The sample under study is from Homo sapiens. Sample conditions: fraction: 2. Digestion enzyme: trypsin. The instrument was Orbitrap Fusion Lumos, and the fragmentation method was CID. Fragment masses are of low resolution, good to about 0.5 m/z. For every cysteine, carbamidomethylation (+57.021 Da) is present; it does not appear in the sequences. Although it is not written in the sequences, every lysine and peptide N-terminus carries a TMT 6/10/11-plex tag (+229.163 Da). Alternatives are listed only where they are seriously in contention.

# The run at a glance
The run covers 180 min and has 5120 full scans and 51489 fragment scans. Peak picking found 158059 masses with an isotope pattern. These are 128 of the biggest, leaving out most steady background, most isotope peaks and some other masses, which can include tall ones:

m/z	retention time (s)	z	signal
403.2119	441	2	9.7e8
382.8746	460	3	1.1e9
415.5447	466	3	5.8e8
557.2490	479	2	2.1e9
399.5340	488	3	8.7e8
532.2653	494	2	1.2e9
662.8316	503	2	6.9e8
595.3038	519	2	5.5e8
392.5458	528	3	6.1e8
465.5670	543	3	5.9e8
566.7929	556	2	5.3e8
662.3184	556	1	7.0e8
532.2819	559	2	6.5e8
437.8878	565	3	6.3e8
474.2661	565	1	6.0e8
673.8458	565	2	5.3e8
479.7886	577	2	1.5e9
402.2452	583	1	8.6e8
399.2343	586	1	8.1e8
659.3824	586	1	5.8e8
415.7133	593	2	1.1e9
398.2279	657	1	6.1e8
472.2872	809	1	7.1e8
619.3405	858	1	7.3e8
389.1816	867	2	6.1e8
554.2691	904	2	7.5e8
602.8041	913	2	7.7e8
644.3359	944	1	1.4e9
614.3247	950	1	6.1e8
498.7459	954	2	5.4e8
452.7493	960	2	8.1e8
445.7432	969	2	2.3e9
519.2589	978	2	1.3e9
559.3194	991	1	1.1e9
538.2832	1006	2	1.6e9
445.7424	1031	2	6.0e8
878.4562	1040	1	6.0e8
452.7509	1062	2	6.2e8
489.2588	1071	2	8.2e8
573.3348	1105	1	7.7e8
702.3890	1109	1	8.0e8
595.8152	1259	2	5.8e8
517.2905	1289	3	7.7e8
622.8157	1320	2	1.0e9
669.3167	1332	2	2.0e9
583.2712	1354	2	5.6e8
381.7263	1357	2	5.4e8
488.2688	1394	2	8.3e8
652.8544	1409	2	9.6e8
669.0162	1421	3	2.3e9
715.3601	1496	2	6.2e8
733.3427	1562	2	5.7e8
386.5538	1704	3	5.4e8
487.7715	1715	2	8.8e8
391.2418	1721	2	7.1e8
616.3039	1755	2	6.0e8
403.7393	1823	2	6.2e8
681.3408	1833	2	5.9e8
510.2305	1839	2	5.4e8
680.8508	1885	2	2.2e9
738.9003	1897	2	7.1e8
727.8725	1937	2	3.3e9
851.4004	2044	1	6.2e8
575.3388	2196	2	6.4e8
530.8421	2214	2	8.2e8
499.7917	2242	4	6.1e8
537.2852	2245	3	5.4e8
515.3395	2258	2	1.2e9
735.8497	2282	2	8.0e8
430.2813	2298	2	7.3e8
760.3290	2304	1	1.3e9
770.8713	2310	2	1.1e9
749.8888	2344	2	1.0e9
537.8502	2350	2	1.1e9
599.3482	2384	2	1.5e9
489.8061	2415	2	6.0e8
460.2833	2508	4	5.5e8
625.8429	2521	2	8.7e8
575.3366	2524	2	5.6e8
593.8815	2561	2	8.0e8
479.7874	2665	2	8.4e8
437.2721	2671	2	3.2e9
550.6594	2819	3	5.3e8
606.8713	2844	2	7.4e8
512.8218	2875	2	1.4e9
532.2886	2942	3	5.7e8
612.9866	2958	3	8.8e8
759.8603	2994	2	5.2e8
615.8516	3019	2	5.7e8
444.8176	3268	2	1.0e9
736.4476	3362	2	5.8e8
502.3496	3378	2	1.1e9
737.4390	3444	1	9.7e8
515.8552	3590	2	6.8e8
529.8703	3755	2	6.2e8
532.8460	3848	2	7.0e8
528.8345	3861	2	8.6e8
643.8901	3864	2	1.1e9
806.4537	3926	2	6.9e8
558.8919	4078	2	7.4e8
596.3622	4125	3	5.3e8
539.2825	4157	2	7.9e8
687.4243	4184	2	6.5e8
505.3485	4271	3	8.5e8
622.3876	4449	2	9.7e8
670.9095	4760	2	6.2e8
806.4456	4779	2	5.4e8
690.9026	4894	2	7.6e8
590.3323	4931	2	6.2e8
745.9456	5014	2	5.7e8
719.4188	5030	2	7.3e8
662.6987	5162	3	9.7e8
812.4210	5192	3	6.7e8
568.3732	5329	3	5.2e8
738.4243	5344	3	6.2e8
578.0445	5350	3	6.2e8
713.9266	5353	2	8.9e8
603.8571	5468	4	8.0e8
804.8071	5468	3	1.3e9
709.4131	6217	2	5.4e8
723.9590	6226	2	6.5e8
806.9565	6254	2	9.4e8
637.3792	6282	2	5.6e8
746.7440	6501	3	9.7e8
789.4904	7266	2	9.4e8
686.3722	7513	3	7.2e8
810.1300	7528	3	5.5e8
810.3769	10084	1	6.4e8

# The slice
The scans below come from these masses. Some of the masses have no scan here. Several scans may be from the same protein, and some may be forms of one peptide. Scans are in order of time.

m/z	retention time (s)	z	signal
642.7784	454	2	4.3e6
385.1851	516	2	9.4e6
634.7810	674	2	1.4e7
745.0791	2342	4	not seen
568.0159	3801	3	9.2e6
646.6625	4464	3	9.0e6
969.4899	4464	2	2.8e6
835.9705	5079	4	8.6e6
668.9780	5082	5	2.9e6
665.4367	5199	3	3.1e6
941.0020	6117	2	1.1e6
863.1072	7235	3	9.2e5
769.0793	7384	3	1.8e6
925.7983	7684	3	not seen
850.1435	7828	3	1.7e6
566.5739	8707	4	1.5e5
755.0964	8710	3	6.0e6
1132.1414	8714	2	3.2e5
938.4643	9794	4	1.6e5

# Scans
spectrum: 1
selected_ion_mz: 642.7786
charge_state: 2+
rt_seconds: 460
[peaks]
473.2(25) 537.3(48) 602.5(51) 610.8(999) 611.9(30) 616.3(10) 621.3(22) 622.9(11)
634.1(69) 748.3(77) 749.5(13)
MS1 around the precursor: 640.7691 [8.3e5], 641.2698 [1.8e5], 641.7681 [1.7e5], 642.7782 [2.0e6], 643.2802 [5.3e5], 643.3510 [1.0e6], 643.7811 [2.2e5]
Fragment annotation:
537.3,y4+
616.3,b3-NH3+
Proposed sequence: ECNDNTM(ox)R (about even, 60%)
From: Anoctamin-10 (ANO10, Q9NW15), if the peptide is right

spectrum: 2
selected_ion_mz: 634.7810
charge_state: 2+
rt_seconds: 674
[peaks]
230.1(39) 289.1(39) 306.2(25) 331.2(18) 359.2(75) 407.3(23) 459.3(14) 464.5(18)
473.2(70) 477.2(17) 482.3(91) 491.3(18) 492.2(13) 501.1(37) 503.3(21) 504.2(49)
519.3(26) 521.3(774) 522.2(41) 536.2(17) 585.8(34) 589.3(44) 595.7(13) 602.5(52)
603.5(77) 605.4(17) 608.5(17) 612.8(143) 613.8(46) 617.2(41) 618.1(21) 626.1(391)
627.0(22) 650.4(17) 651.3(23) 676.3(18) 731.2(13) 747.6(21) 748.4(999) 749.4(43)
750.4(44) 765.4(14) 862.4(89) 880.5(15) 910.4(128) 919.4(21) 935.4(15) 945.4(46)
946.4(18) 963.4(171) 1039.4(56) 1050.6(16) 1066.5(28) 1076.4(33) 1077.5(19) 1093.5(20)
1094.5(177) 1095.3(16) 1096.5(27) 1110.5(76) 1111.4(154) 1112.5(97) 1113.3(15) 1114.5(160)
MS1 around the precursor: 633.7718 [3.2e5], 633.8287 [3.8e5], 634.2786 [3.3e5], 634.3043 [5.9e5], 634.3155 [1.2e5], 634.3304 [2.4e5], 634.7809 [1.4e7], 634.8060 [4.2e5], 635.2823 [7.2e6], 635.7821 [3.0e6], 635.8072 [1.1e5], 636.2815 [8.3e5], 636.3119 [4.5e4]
Fragment annotation:
289.1,y2-NH3+
306.2,y2+
359.2,b1+
407.3,y3+
503.3,y4-H2O+
504.2,y4-NH3+
519.3,b2+
521.3,y4+
522.2,y4+ M+1
626.1,prec-H2O++
748.4,b4+
749.4,b4+ M+1
750.4,y6+
862.4,b5+
910.4,y7+
945.4,b6-H2O+
963.4,b6+
1066.5,a7+
1076.4,b7-H2O+
1094.5,b7+
1095.3,b7+ M+1
Proposed sequence: ECNDNTMR (almost certain, 99%)
From: Anoctamin-10 (ANO10, Q9NW15)

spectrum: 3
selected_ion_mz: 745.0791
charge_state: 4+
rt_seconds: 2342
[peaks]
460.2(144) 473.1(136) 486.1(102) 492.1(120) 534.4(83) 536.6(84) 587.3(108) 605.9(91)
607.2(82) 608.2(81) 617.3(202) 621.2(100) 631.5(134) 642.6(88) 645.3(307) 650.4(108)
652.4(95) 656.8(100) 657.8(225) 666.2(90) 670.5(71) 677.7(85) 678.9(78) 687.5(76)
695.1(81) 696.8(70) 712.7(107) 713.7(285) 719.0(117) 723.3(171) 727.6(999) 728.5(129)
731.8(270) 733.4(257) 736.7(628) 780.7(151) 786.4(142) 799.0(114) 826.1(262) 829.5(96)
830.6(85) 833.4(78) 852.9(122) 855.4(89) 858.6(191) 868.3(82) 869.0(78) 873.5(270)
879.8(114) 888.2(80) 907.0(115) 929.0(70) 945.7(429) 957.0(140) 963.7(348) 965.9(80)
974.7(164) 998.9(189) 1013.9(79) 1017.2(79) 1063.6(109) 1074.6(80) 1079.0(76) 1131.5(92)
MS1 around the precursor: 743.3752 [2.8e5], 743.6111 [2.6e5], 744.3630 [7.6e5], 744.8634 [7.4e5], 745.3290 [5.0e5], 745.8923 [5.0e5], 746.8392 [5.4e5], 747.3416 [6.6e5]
Fragment annotation:
492.1,y4+
621.2,y5+
963.7,b15++
998.9,b16++
1074.6,y19++
1079.0,b17++
Proposed sequence: CTLPEHESPSQDISDACEAESTER (highly likely, 90%)
From: Leucine-rich repeat flightless-interacting protein 1 (LRRFIP1, Q32MZ4)

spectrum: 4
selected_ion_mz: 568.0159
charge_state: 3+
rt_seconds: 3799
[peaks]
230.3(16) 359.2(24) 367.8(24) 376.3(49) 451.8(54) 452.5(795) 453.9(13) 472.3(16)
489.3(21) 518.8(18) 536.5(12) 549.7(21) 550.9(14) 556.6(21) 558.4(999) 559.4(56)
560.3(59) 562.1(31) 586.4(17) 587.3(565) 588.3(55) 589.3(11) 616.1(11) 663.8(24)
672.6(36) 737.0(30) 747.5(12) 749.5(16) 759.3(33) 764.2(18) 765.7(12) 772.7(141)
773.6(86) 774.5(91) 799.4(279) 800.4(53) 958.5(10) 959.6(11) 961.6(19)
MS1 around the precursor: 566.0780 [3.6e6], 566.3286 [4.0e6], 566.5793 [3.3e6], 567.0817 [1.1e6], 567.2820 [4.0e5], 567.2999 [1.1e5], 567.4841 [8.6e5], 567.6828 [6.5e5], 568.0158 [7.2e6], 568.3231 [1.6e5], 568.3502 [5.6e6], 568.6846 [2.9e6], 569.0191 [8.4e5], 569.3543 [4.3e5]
Fragment annotation:
359.2,b1+
376.3,y1+
452.5,y4++
558.4,y6++
562.1,prec-H2O+++
587.3,b3+
588.3,b3+ M+1
672.6,y8++
799.4,b5+
800.4,b5+ M+1
Proposed sequence: ELDPDGLKK (almost certain, 98%)
From: Protein OS-9 (OS9, Q13438)

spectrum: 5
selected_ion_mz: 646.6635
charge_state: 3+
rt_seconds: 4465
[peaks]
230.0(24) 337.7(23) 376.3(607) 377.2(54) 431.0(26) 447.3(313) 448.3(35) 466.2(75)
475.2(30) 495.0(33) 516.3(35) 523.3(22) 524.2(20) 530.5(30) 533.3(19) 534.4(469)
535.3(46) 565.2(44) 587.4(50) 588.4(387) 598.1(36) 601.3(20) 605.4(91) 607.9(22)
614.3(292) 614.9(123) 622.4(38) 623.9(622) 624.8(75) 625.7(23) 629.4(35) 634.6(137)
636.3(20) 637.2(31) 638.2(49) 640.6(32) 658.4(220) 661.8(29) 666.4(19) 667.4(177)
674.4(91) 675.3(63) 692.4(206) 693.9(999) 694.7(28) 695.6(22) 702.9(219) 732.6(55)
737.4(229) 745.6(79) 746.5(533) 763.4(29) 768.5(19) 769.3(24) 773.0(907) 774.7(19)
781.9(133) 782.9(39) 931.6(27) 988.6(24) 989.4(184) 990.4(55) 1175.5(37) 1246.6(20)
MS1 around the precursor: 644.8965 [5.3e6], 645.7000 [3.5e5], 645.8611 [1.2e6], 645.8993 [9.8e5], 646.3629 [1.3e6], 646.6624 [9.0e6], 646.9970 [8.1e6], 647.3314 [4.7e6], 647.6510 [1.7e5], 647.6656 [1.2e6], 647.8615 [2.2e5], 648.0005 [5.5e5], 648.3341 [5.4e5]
Fragment annotation:
376.3,y1+
377.2,y1+ M+1
447.3,y2+
448.3,y2+ M+1
475.2,y7++
516.3,y3-H2O+
534.4,y3+
535.3,y3+ M+1
587.4,y4-H2O+
588.4,b7++
605.4,y4+
614.9,b8-H2O++
623.9,b8++
658.4,b9-H2O++
667.4,b9++
674.4,y5-H2O+
692.4,y5+
693.9,b10-H2O++
702.9,b10++
737.4,b11-H2O++
746.5,b11++
763.4,y6+
773.0,b12-H2O++
781.9,b12++ or y12-H2O++
931.6,y7-H2O+
989.4,b6+
990.4,b6+ M+1
1175.5,b7+
1246.6,b8+
Proposed sequence: QSDDWQWASASAK (almost certain, 99%)
From: HAUS augmin-like complex subunit 7 (HAUS7, Q99871)

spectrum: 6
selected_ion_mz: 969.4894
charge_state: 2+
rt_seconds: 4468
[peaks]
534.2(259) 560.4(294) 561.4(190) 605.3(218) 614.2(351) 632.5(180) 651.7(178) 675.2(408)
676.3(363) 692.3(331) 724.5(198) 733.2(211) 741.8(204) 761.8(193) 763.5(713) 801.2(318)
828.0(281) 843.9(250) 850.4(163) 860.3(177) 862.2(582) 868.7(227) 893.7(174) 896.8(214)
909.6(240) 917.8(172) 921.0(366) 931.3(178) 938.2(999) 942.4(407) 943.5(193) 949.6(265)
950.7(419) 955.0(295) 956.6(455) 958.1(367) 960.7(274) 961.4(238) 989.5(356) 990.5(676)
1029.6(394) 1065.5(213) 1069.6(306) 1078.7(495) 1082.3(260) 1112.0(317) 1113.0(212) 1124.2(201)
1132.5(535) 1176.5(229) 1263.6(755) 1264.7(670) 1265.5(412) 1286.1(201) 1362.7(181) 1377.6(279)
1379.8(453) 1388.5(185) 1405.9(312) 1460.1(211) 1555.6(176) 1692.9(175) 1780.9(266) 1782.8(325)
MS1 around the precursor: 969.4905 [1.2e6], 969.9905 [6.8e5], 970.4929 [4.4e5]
The same neutral mass as scan 5, at another charge and at about the same time. The peaks in common include scan 5's b6+, y3+, y4+, y5+ and y6+.
Fragment annotation:
534.2,y3+
560.4,b3+
605.3,y4+
632.5,y9++
675.2,b4+
692.3,y5+
763.5,y6+
949.6,y7+
960.7,prec-H2O++
989.5,b6+
1263.6,y9+
1264.7,y9+ M+1
Proposed sequence: QSDDWQWASASAK (almost certain, 99%)
From: HAUS augmin-like complex subunit 7 (HAUS7, Q99871)

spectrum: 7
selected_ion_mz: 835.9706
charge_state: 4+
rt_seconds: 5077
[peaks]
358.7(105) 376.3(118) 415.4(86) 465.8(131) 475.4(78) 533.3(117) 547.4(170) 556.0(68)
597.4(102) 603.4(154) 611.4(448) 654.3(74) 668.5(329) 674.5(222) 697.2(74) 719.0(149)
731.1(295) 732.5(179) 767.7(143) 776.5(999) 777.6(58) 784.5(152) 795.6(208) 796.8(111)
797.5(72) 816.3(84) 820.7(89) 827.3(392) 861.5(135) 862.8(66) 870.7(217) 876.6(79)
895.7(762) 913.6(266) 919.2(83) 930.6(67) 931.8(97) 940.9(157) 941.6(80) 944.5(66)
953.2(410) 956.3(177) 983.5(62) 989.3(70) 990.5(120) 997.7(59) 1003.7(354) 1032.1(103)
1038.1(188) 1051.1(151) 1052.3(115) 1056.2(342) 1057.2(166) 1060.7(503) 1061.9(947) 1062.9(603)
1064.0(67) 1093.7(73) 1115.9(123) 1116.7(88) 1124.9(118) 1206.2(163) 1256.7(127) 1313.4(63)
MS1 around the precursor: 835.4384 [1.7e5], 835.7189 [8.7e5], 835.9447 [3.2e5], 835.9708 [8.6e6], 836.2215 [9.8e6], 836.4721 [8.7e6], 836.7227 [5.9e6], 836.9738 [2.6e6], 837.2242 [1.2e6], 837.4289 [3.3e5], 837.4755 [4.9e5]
Fragment annotation:
358.7,b2++
376.3,y1+
415.4,b3++
465.8,b4++
475.4,y2+
547.4,b5++
603.4,y3+
611.4,b6++
668.5,b7++
674.5,y7++
719.0,b8++
731.1,y8++
732.5,y4+
776.5,b9++
795.6,y9++
861.5,y5+
870.7,b16+++
876.6,b11++
895.7,y11++
913.6,b4-NH3+ or b17+++
919.2,y19+++
930.6,b4+
940.9,b12++
953.2,y12++
990.5,y6+
997.7,b13++
1003.7,y13++
1060.7,y14++
1093.7,b5+
1124.9,y15++
1206.2,y16++
1256.7,y17++
1313.4,y18++
Proposed sequence: KELTYQNTDLSEIKEEEQVK (almost certain, 99%)
From: Leucine-rich repeat flightless-interacting protein 1 (LRRFIP1, Q32MZ4)

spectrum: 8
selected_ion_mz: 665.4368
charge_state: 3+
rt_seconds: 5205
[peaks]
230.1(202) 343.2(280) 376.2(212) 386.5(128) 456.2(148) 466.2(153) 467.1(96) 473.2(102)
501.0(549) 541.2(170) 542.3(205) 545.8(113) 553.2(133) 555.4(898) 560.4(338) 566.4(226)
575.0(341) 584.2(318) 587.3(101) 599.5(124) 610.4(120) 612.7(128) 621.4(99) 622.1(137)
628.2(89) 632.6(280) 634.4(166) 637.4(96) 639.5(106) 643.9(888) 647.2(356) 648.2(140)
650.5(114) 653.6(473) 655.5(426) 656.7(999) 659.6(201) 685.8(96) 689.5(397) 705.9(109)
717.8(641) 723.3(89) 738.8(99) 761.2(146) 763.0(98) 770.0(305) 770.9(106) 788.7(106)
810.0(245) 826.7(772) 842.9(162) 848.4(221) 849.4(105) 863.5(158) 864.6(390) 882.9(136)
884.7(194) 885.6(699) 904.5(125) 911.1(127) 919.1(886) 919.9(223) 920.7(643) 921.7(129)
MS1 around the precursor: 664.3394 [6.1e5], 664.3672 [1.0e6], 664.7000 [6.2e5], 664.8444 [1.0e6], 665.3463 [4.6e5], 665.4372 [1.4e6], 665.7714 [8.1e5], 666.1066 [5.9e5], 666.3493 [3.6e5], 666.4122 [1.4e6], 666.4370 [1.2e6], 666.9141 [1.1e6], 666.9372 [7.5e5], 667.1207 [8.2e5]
Fragment annotation:
343.2,b1+
376.2,y1+
456.2,b2+
555.4,b6++
560.4,y3+
566.4,b3-H2O+
622.1,y7++
637.4,b4-H2O+
653.6,b8++
655.5,b4+
659.6,prec-H2O+++
689.5,y4+
717.8,b9++
770.0,y10++
788.7,y5+
810.0,b11++
826.7,y11++
885.6,y6+
Proposed sequence: IIQAPKPVEAIK (almost certain, 99%)
From: Cysteine and histidine-rich domain-containing protein 1 (CHORDC1, Q9UHD1)

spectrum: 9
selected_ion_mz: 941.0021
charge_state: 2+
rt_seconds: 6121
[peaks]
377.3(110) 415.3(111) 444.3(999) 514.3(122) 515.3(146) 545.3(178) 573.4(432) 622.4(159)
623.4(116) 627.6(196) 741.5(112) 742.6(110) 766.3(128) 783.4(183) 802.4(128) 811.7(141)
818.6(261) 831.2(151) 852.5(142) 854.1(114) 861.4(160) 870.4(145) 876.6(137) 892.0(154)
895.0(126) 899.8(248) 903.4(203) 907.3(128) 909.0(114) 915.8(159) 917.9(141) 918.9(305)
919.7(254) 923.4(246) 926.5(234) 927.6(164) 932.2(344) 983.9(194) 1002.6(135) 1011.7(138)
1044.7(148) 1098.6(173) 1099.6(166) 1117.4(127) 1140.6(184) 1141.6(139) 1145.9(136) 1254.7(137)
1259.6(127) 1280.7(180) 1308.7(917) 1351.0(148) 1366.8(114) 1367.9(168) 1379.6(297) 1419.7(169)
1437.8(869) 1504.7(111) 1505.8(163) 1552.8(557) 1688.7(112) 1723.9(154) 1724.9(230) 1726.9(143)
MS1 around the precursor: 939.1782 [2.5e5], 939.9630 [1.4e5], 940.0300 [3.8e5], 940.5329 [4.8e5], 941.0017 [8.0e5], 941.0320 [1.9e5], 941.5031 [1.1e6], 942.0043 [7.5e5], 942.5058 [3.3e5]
Fragment annotation:
444.3,b2+
545.3,a3+
573.4,b3+
783.4,b5+
852.5,b6-H2O+
870.4,b6+
932.2,prec-H2O++
1011.7,y8+
1098.6,y9+
1280.7,b9+
1308.7,y11+
1379.6,b10+
1419.7,y12-H2O+
1437.8,y12+
1552.8,y13+
Proposed sequence: VDEPLSCSYVLTIR (almost certain, 99%)
From: Protein OS-9 (OS9, Q13438)

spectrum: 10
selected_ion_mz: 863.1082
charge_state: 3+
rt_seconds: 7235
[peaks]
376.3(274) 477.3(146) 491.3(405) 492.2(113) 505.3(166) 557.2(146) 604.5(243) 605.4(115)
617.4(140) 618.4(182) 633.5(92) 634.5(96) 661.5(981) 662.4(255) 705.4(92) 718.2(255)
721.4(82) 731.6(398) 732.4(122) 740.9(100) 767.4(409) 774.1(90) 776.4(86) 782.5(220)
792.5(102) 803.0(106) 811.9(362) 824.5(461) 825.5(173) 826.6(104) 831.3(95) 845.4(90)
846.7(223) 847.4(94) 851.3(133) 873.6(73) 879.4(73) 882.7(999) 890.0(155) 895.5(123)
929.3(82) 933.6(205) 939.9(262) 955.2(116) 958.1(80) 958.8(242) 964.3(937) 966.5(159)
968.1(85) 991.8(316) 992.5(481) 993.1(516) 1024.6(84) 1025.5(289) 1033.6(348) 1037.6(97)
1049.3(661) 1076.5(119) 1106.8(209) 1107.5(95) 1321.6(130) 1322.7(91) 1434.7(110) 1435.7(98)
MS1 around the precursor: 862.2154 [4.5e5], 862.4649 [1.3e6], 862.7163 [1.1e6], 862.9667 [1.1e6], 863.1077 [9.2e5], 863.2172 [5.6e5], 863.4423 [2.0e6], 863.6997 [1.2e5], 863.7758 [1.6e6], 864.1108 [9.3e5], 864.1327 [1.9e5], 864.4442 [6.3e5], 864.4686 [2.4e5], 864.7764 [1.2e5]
Fragment annotation:
376.3,y1+
491.3,y2+
492.2,y2+ M+1
604.5,y3+
605.4,y3+ M+1
617.4,b5+
661.5,y4+
662.4,y4+ M+1
718.2,b12++
731.6,b6+
782.5,b13++
824.5,y5+
825.5,y5+ M+1
873.6,b15-H2O++
882.7,b15++
895.5,y6+
929.3,y14++
955.2,b16-H2O++
964.3,b16++
992.5,b17++
1024.6,y7+
1049.3,b18++
1106.8,b19++
1321.6,b11+
1322.7,b11+ M+1
1434.7,b12+
1435.7,b12+ M+1
Proposed sequence: SGSGVNPYCGLIEEAYGLDK (almost certain, 99%)
From: Importin subunit alpha-7 (KPNA6, O60684)

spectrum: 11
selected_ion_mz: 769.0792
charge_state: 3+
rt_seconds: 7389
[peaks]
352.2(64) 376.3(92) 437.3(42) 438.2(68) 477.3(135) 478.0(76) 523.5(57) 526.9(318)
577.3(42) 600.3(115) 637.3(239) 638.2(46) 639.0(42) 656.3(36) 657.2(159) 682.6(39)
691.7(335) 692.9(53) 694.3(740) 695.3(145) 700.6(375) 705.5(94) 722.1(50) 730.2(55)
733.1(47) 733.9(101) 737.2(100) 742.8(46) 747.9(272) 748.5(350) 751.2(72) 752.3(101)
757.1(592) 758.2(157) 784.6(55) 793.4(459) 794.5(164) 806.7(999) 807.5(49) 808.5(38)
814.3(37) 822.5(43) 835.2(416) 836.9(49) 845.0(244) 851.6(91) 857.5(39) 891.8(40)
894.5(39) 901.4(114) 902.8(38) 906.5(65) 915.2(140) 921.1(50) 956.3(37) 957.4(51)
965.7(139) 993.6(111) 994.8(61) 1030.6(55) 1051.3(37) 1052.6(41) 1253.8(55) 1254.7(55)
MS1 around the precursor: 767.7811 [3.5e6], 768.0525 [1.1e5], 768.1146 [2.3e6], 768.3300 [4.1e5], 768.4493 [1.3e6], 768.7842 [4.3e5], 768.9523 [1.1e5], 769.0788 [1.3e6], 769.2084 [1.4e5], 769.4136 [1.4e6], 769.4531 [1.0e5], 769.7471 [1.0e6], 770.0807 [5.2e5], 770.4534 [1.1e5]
Fragment annotation:
352.2,b4++
376.3,y1+
477.3,y2+
526.9,b7++
600.3,b8++
637.3,y3+
638.2,y3+ M+1
657.2,b9++
694.3,y4+
695.3,y4+ M+1
700.6,b10++
747.9,b11-H2O++
757.1,b11++
793.4,y5+
794.5,y5+ M+1
806.7,b12++
822.5,a5+
835.2,b13++
906.5,y6+
915.2,b14++
965.7,b15++
993.6,y7+
994.8,y7+ M+1
1052.6,b7+
Proposed sequence: RTTDFSDFLSIVGCTK (almost certain, 99%)
From: Cysteine and histidine-rich domain-containing protein 1 (CHORDC1, Q9UHD1)

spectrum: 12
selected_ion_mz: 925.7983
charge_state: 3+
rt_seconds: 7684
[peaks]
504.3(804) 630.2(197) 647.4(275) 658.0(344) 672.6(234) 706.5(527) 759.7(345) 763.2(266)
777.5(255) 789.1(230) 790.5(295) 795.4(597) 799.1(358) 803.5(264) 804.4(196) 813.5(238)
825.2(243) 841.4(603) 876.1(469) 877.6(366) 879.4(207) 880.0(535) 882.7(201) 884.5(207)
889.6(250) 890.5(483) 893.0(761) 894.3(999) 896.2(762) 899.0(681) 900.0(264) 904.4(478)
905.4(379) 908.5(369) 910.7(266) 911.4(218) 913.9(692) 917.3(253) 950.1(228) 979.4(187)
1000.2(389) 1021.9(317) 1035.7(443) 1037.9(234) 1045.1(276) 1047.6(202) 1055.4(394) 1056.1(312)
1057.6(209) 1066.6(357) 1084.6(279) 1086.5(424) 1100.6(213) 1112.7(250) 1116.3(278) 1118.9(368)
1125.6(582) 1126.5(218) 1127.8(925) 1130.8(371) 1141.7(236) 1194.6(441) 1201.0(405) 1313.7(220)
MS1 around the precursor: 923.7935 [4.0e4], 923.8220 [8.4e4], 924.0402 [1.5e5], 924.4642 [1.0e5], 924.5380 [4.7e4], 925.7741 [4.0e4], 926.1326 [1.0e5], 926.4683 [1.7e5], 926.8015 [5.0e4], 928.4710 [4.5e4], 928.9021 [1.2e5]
Fragment annotation:
504.3,y2+
706.5,y4+
777.5,y5+
879.4,b13++
890.5,y6+
1000.2,b15++
1035.7,b16++
1086.5,b17++
1125.6,b7+
1126.5,b7+ M+1
1201.0,b19++
Proposed sequence: EMVEM(ox)LFSDDSDLQLATTQK (more likely than not, 65%) / EM(ox)VEMLFSDDSDLQLATTQK (less likely, 25%)
The doubt is over which residue is modified.
From: Importin subunit alpha-7 (KPNA6, O60684)

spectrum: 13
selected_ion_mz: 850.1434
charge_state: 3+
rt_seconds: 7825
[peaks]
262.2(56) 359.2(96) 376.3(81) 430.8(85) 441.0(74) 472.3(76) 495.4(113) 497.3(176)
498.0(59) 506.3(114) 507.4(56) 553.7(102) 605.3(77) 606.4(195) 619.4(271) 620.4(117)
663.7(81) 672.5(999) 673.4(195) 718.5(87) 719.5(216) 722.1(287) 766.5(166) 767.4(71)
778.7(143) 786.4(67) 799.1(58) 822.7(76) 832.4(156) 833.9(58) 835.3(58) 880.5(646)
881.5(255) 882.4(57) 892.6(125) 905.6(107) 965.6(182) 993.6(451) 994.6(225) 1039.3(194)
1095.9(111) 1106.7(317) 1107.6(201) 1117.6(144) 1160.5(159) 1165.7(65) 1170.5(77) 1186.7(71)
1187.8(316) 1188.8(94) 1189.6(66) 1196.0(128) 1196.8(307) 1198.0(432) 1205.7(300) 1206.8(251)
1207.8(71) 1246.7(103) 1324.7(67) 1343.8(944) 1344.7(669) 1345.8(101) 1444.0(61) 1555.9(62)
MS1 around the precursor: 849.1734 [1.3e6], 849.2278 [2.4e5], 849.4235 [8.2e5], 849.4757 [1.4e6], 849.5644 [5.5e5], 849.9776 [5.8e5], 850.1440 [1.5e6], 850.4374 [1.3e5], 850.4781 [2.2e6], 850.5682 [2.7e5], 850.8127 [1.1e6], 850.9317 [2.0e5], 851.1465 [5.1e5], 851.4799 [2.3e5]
Fragment annotation:
359.2,b1+
430.8,y5++
441.0,b5++
472.3,b2+
495.4,y6++
497.3,b6++
619.4,b3+
620.4,b3+ M+1
672.5,y10++
722.1,y11++
766.5,b4+
767.4,b4+ M+1
778.7,y12++
835.3,y13++
880.5,b5+ or b14++
965.6,y15++ or a6+
993.6,b6+
994.6,b6+ M+1
1039.3,y16++
1095.9,y17++
1106.7,b7+
1107.6,b7+ M+1
1187.8,b17++
1205.7,b8+
1206.8,b8+ M+1
1246.7,y9+
1343.8,y10+
1344.7,y10+ M+1
1555.9,y12+
Proposed sequence: EIFFNILVPGAEEAQKER (almost certain, 99%)
From: Protein OS-9 (OS9, Q13438)

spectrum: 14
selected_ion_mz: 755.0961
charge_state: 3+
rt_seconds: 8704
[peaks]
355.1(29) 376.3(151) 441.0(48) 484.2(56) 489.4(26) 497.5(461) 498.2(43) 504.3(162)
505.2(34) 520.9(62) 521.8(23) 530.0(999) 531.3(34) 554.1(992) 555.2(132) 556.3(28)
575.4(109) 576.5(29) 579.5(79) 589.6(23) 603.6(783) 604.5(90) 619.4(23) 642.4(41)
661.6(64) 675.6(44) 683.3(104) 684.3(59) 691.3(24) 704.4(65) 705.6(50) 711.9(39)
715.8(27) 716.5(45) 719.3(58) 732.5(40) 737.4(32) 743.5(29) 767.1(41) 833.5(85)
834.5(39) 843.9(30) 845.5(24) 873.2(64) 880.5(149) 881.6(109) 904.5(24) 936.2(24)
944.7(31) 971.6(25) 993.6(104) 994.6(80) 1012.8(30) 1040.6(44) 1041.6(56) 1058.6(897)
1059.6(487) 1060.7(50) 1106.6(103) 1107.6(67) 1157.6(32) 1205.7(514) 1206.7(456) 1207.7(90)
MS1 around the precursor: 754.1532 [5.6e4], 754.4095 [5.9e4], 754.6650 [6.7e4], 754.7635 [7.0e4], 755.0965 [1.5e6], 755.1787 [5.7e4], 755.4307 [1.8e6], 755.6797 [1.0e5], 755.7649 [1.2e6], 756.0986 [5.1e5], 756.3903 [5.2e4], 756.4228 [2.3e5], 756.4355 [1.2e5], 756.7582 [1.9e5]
Relative to scan 13, the neutral mass is about 285.14 Da lighter. The peaks in common include scan 13's b3+, b6+, b6++, b7+ and b8+. Moved by the same mass, divided by the ion's charge: scan 13's y10+ to 1058.6 (y8+ here), y10++ to 530.0 (y8++ here), y11++ to 579.5 (y9++ here).
Fragment annotation:
376.3,y1+
497.5,b6++
504.3,y2+
505.2,y2+ M+1
530.0,y8++
554.1,b7++
575.4,y3+
576.5,y3+ M+1
579.5,y9++
603.6,b8++
619.4,b3+
704.4,y4+
833.5,y5+
834.5,y5+ M+1
880.5,b5+
904.5,y6+
993.6,b6+
994.6,b6+ M+1
1040.6,y8-H2O+
1041.6,y8-NH3+
1058.6,y8+
1059.6,y8+ M+1
1106.6,b7+
1107.6,b7+ M+1
1157.6,y9+
1205.7,b8+
1206.7,b8+ M+1
Proposed sequence: EIFFNILVPGAEEAQK (almost certain, 99%)
From: Protein OS-9 (OS9, Q13438)

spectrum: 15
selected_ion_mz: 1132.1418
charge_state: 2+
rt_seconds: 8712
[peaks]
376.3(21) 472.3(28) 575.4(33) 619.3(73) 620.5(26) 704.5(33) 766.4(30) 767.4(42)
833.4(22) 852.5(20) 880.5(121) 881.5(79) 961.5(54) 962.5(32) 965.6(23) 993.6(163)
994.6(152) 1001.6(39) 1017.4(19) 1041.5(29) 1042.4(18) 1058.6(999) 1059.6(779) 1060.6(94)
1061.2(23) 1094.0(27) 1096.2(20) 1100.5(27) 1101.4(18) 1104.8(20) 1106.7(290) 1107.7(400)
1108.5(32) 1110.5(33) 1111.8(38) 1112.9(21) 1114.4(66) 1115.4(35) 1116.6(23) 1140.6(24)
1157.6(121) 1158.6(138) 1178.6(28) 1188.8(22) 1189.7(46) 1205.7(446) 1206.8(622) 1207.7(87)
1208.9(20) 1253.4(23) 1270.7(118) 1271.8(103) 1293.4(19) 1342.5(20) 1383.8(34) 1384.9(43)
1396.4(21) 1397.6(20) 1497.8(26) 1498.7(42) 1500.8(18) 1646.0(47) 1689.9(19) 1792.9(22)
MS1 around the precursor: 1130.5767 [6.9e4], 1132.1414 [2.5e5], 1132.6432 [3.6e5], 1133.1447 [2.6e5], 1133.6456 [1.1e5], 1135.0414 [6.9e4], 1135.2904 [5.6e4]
The same neutral mass as scan 14, in a different charge state and at about the same time. Recurring here: scan 14's b7+, b8+, y1+, y3+, y4+, y5+, y8+ and y9+.
Fragment annotation:
376.3,y1+
472.3,b2+
575.4,y3+
619.3,b3+
620.5,b3+ M+1
704.5,y4+
766.4,b4+
833.4,y5+
852.5,a5+
880.5,b5+
881.5,b5+ M+1
961.5,y7+
962.5,y7+ M+1
965.6,a6+
993.6,b6+
1041.5,y8-NH3+
1042.4,y8-NH3+ M+1
1058.6,y8+
1059.6,y8+ M+1
1106.7,b7+
1140.6,y9-NH3+
1157.6,y9+
1188.8,b8-NH3+
1205.7,b8+
1270.7,y10+
1271.8,y10+ M+1
1383.8,y11+
1497.8,y12+
Proposed sequence: EIFFNILVPGAEEAQK (almost certain, 99%)
From: Protein OS-9 (OS9, Q13438)

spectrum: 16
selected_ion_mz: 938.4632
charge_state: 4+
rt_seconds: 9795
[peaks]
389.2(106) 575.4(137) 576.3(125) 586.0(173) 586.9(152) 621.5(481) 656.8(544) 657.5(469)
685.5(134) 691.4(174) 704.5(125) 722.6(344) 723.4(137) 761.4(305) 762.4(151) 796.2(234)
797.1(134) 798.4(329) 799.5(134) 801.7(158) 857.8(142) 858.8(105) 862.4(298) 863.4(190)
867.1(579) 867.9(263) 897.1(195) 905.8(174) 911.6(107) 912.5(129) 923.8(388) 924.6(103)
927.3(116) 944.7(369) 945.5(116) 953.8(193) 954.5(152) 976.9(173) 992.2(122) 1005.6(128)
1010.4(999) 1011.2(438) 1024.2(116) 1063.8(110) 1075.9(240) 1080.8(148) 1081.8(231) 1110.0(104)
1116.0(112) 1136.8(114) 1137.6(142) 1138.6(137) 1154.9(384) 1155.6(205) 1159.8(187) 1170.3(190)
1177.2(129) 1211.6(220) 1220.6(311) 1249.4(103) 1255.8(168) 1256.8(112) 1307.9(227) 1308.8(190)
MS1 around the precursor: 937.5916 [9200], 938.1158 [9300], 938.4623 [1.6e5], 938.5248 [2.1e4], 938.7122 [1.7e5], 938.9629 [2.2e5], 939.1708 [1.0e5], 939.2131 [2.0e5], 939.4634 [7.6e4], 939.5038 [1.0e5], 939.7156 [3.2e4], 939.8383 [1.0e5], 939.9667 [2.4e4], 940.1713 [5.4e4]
Fragment annotation:
389.2,y3+
575.4,y5+
621.5,b9++
656.8,b10++
685.5,b4+
704.5,y6+
761.4,y7+
762.4,y7+ M+1
798.4,b5+
799.5,b5+ M+1
862.4,y8+
863.4,y8+ M+1
867.1,y16++
912.5,b6+
923.8,y17++
1010.4,b16++
1075.9,b17++
1080.8,y20++
1137.6,y11+
1154.9,y21++
1255.8,y23++
1307.9,b21++
Proposed sequence: NVELINEEAAMFDSLLMDSYVSSTTGESVITR (almost certain, 99%)
From: Importin subunit alpha-7 (KPNA6, O60684)

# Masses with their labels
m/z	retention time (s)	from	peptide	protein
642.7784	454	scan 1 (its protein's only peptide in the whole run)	ECNDNTM(ox)R (uncertain)	ANO10, if the peptide is right (rests on one peptide)
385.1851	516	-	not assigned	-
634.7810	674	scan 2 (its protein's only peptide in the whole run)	ECNDNTMR	ANO10 (rests on one peptide)
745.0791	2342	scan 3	CTLPEHESPSQDISDACEAESTER	LRRFIP1
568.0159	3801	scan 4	ELDPDGLKK	OS9
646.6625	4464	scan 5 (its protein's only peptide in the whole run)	QSDDWQWASASAK	HAUS7 (rests on one peptide)
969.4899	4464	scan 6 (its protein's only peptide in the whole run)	QSDDWQWASASAK	HAUS7 (rests on one peptide)
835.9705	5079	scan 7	KELTYQNTDLSEIKEEEQVK	LRRFIP1
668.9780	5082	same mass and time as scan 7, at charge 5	KELTYQNTDLSEIKEEEQVK	LRRFIP1
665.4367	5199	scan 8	IIQAPKPVEAIK	CHORDC1
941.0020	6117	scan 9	VDEPLSCSYVLTIR	OS9
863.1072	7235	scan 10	SGSGVNPYCGLIEEAYGLDK	KPNA6
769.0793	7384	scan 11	RTTDFSDFLSIVGCTK	CHORDC1
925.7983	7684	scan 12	EMVEM(ox)LFSDDSDLQLATTQK (site uncertain)	KPNA6
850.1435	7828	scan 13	EIFFNILVPGAEEAQKER	OS9
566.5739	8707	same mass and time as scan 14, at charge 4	EIFFNILVPGAEEAQK	OS9
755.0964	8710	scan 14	EIFFNILVPGAEEAQK	OS9
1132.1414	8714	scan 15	EIFFNILVPGAEEAQK	OS9
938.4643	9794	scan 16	NVELINEEAAMFDSLLMDSYVSSTTGESVITR	KPNA6

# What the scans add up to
- Scans 3 and 7: 2 peptides of Leucine-rich repeat flightless-interacting protein 1 (LRRFIP1, Q32MZ4). These scans cover residues 593-612 and 726-749 of its 808 residues.
- Scans 4, 9, 13, 14 and 15: 4 peptides of Protein OS-9 (OS9, Q13438). These scans cover residues 210-223, 474-482 and 620-637 of its 667 residues.
- Scans 8 and 11: 2 peptides of Cysteine and histidine-rich domain-containing protein 1 (CHORDC1, Q9UHD1). These scans cover residues 46-61 and 96-107 of its 332 residues.
- Scans 10, 12 and 16: 3 peptides of Importin subunit alpha-7 (KPNA6, O60684). These scans cover residues 52-103 and 459-478 of its 536 residues.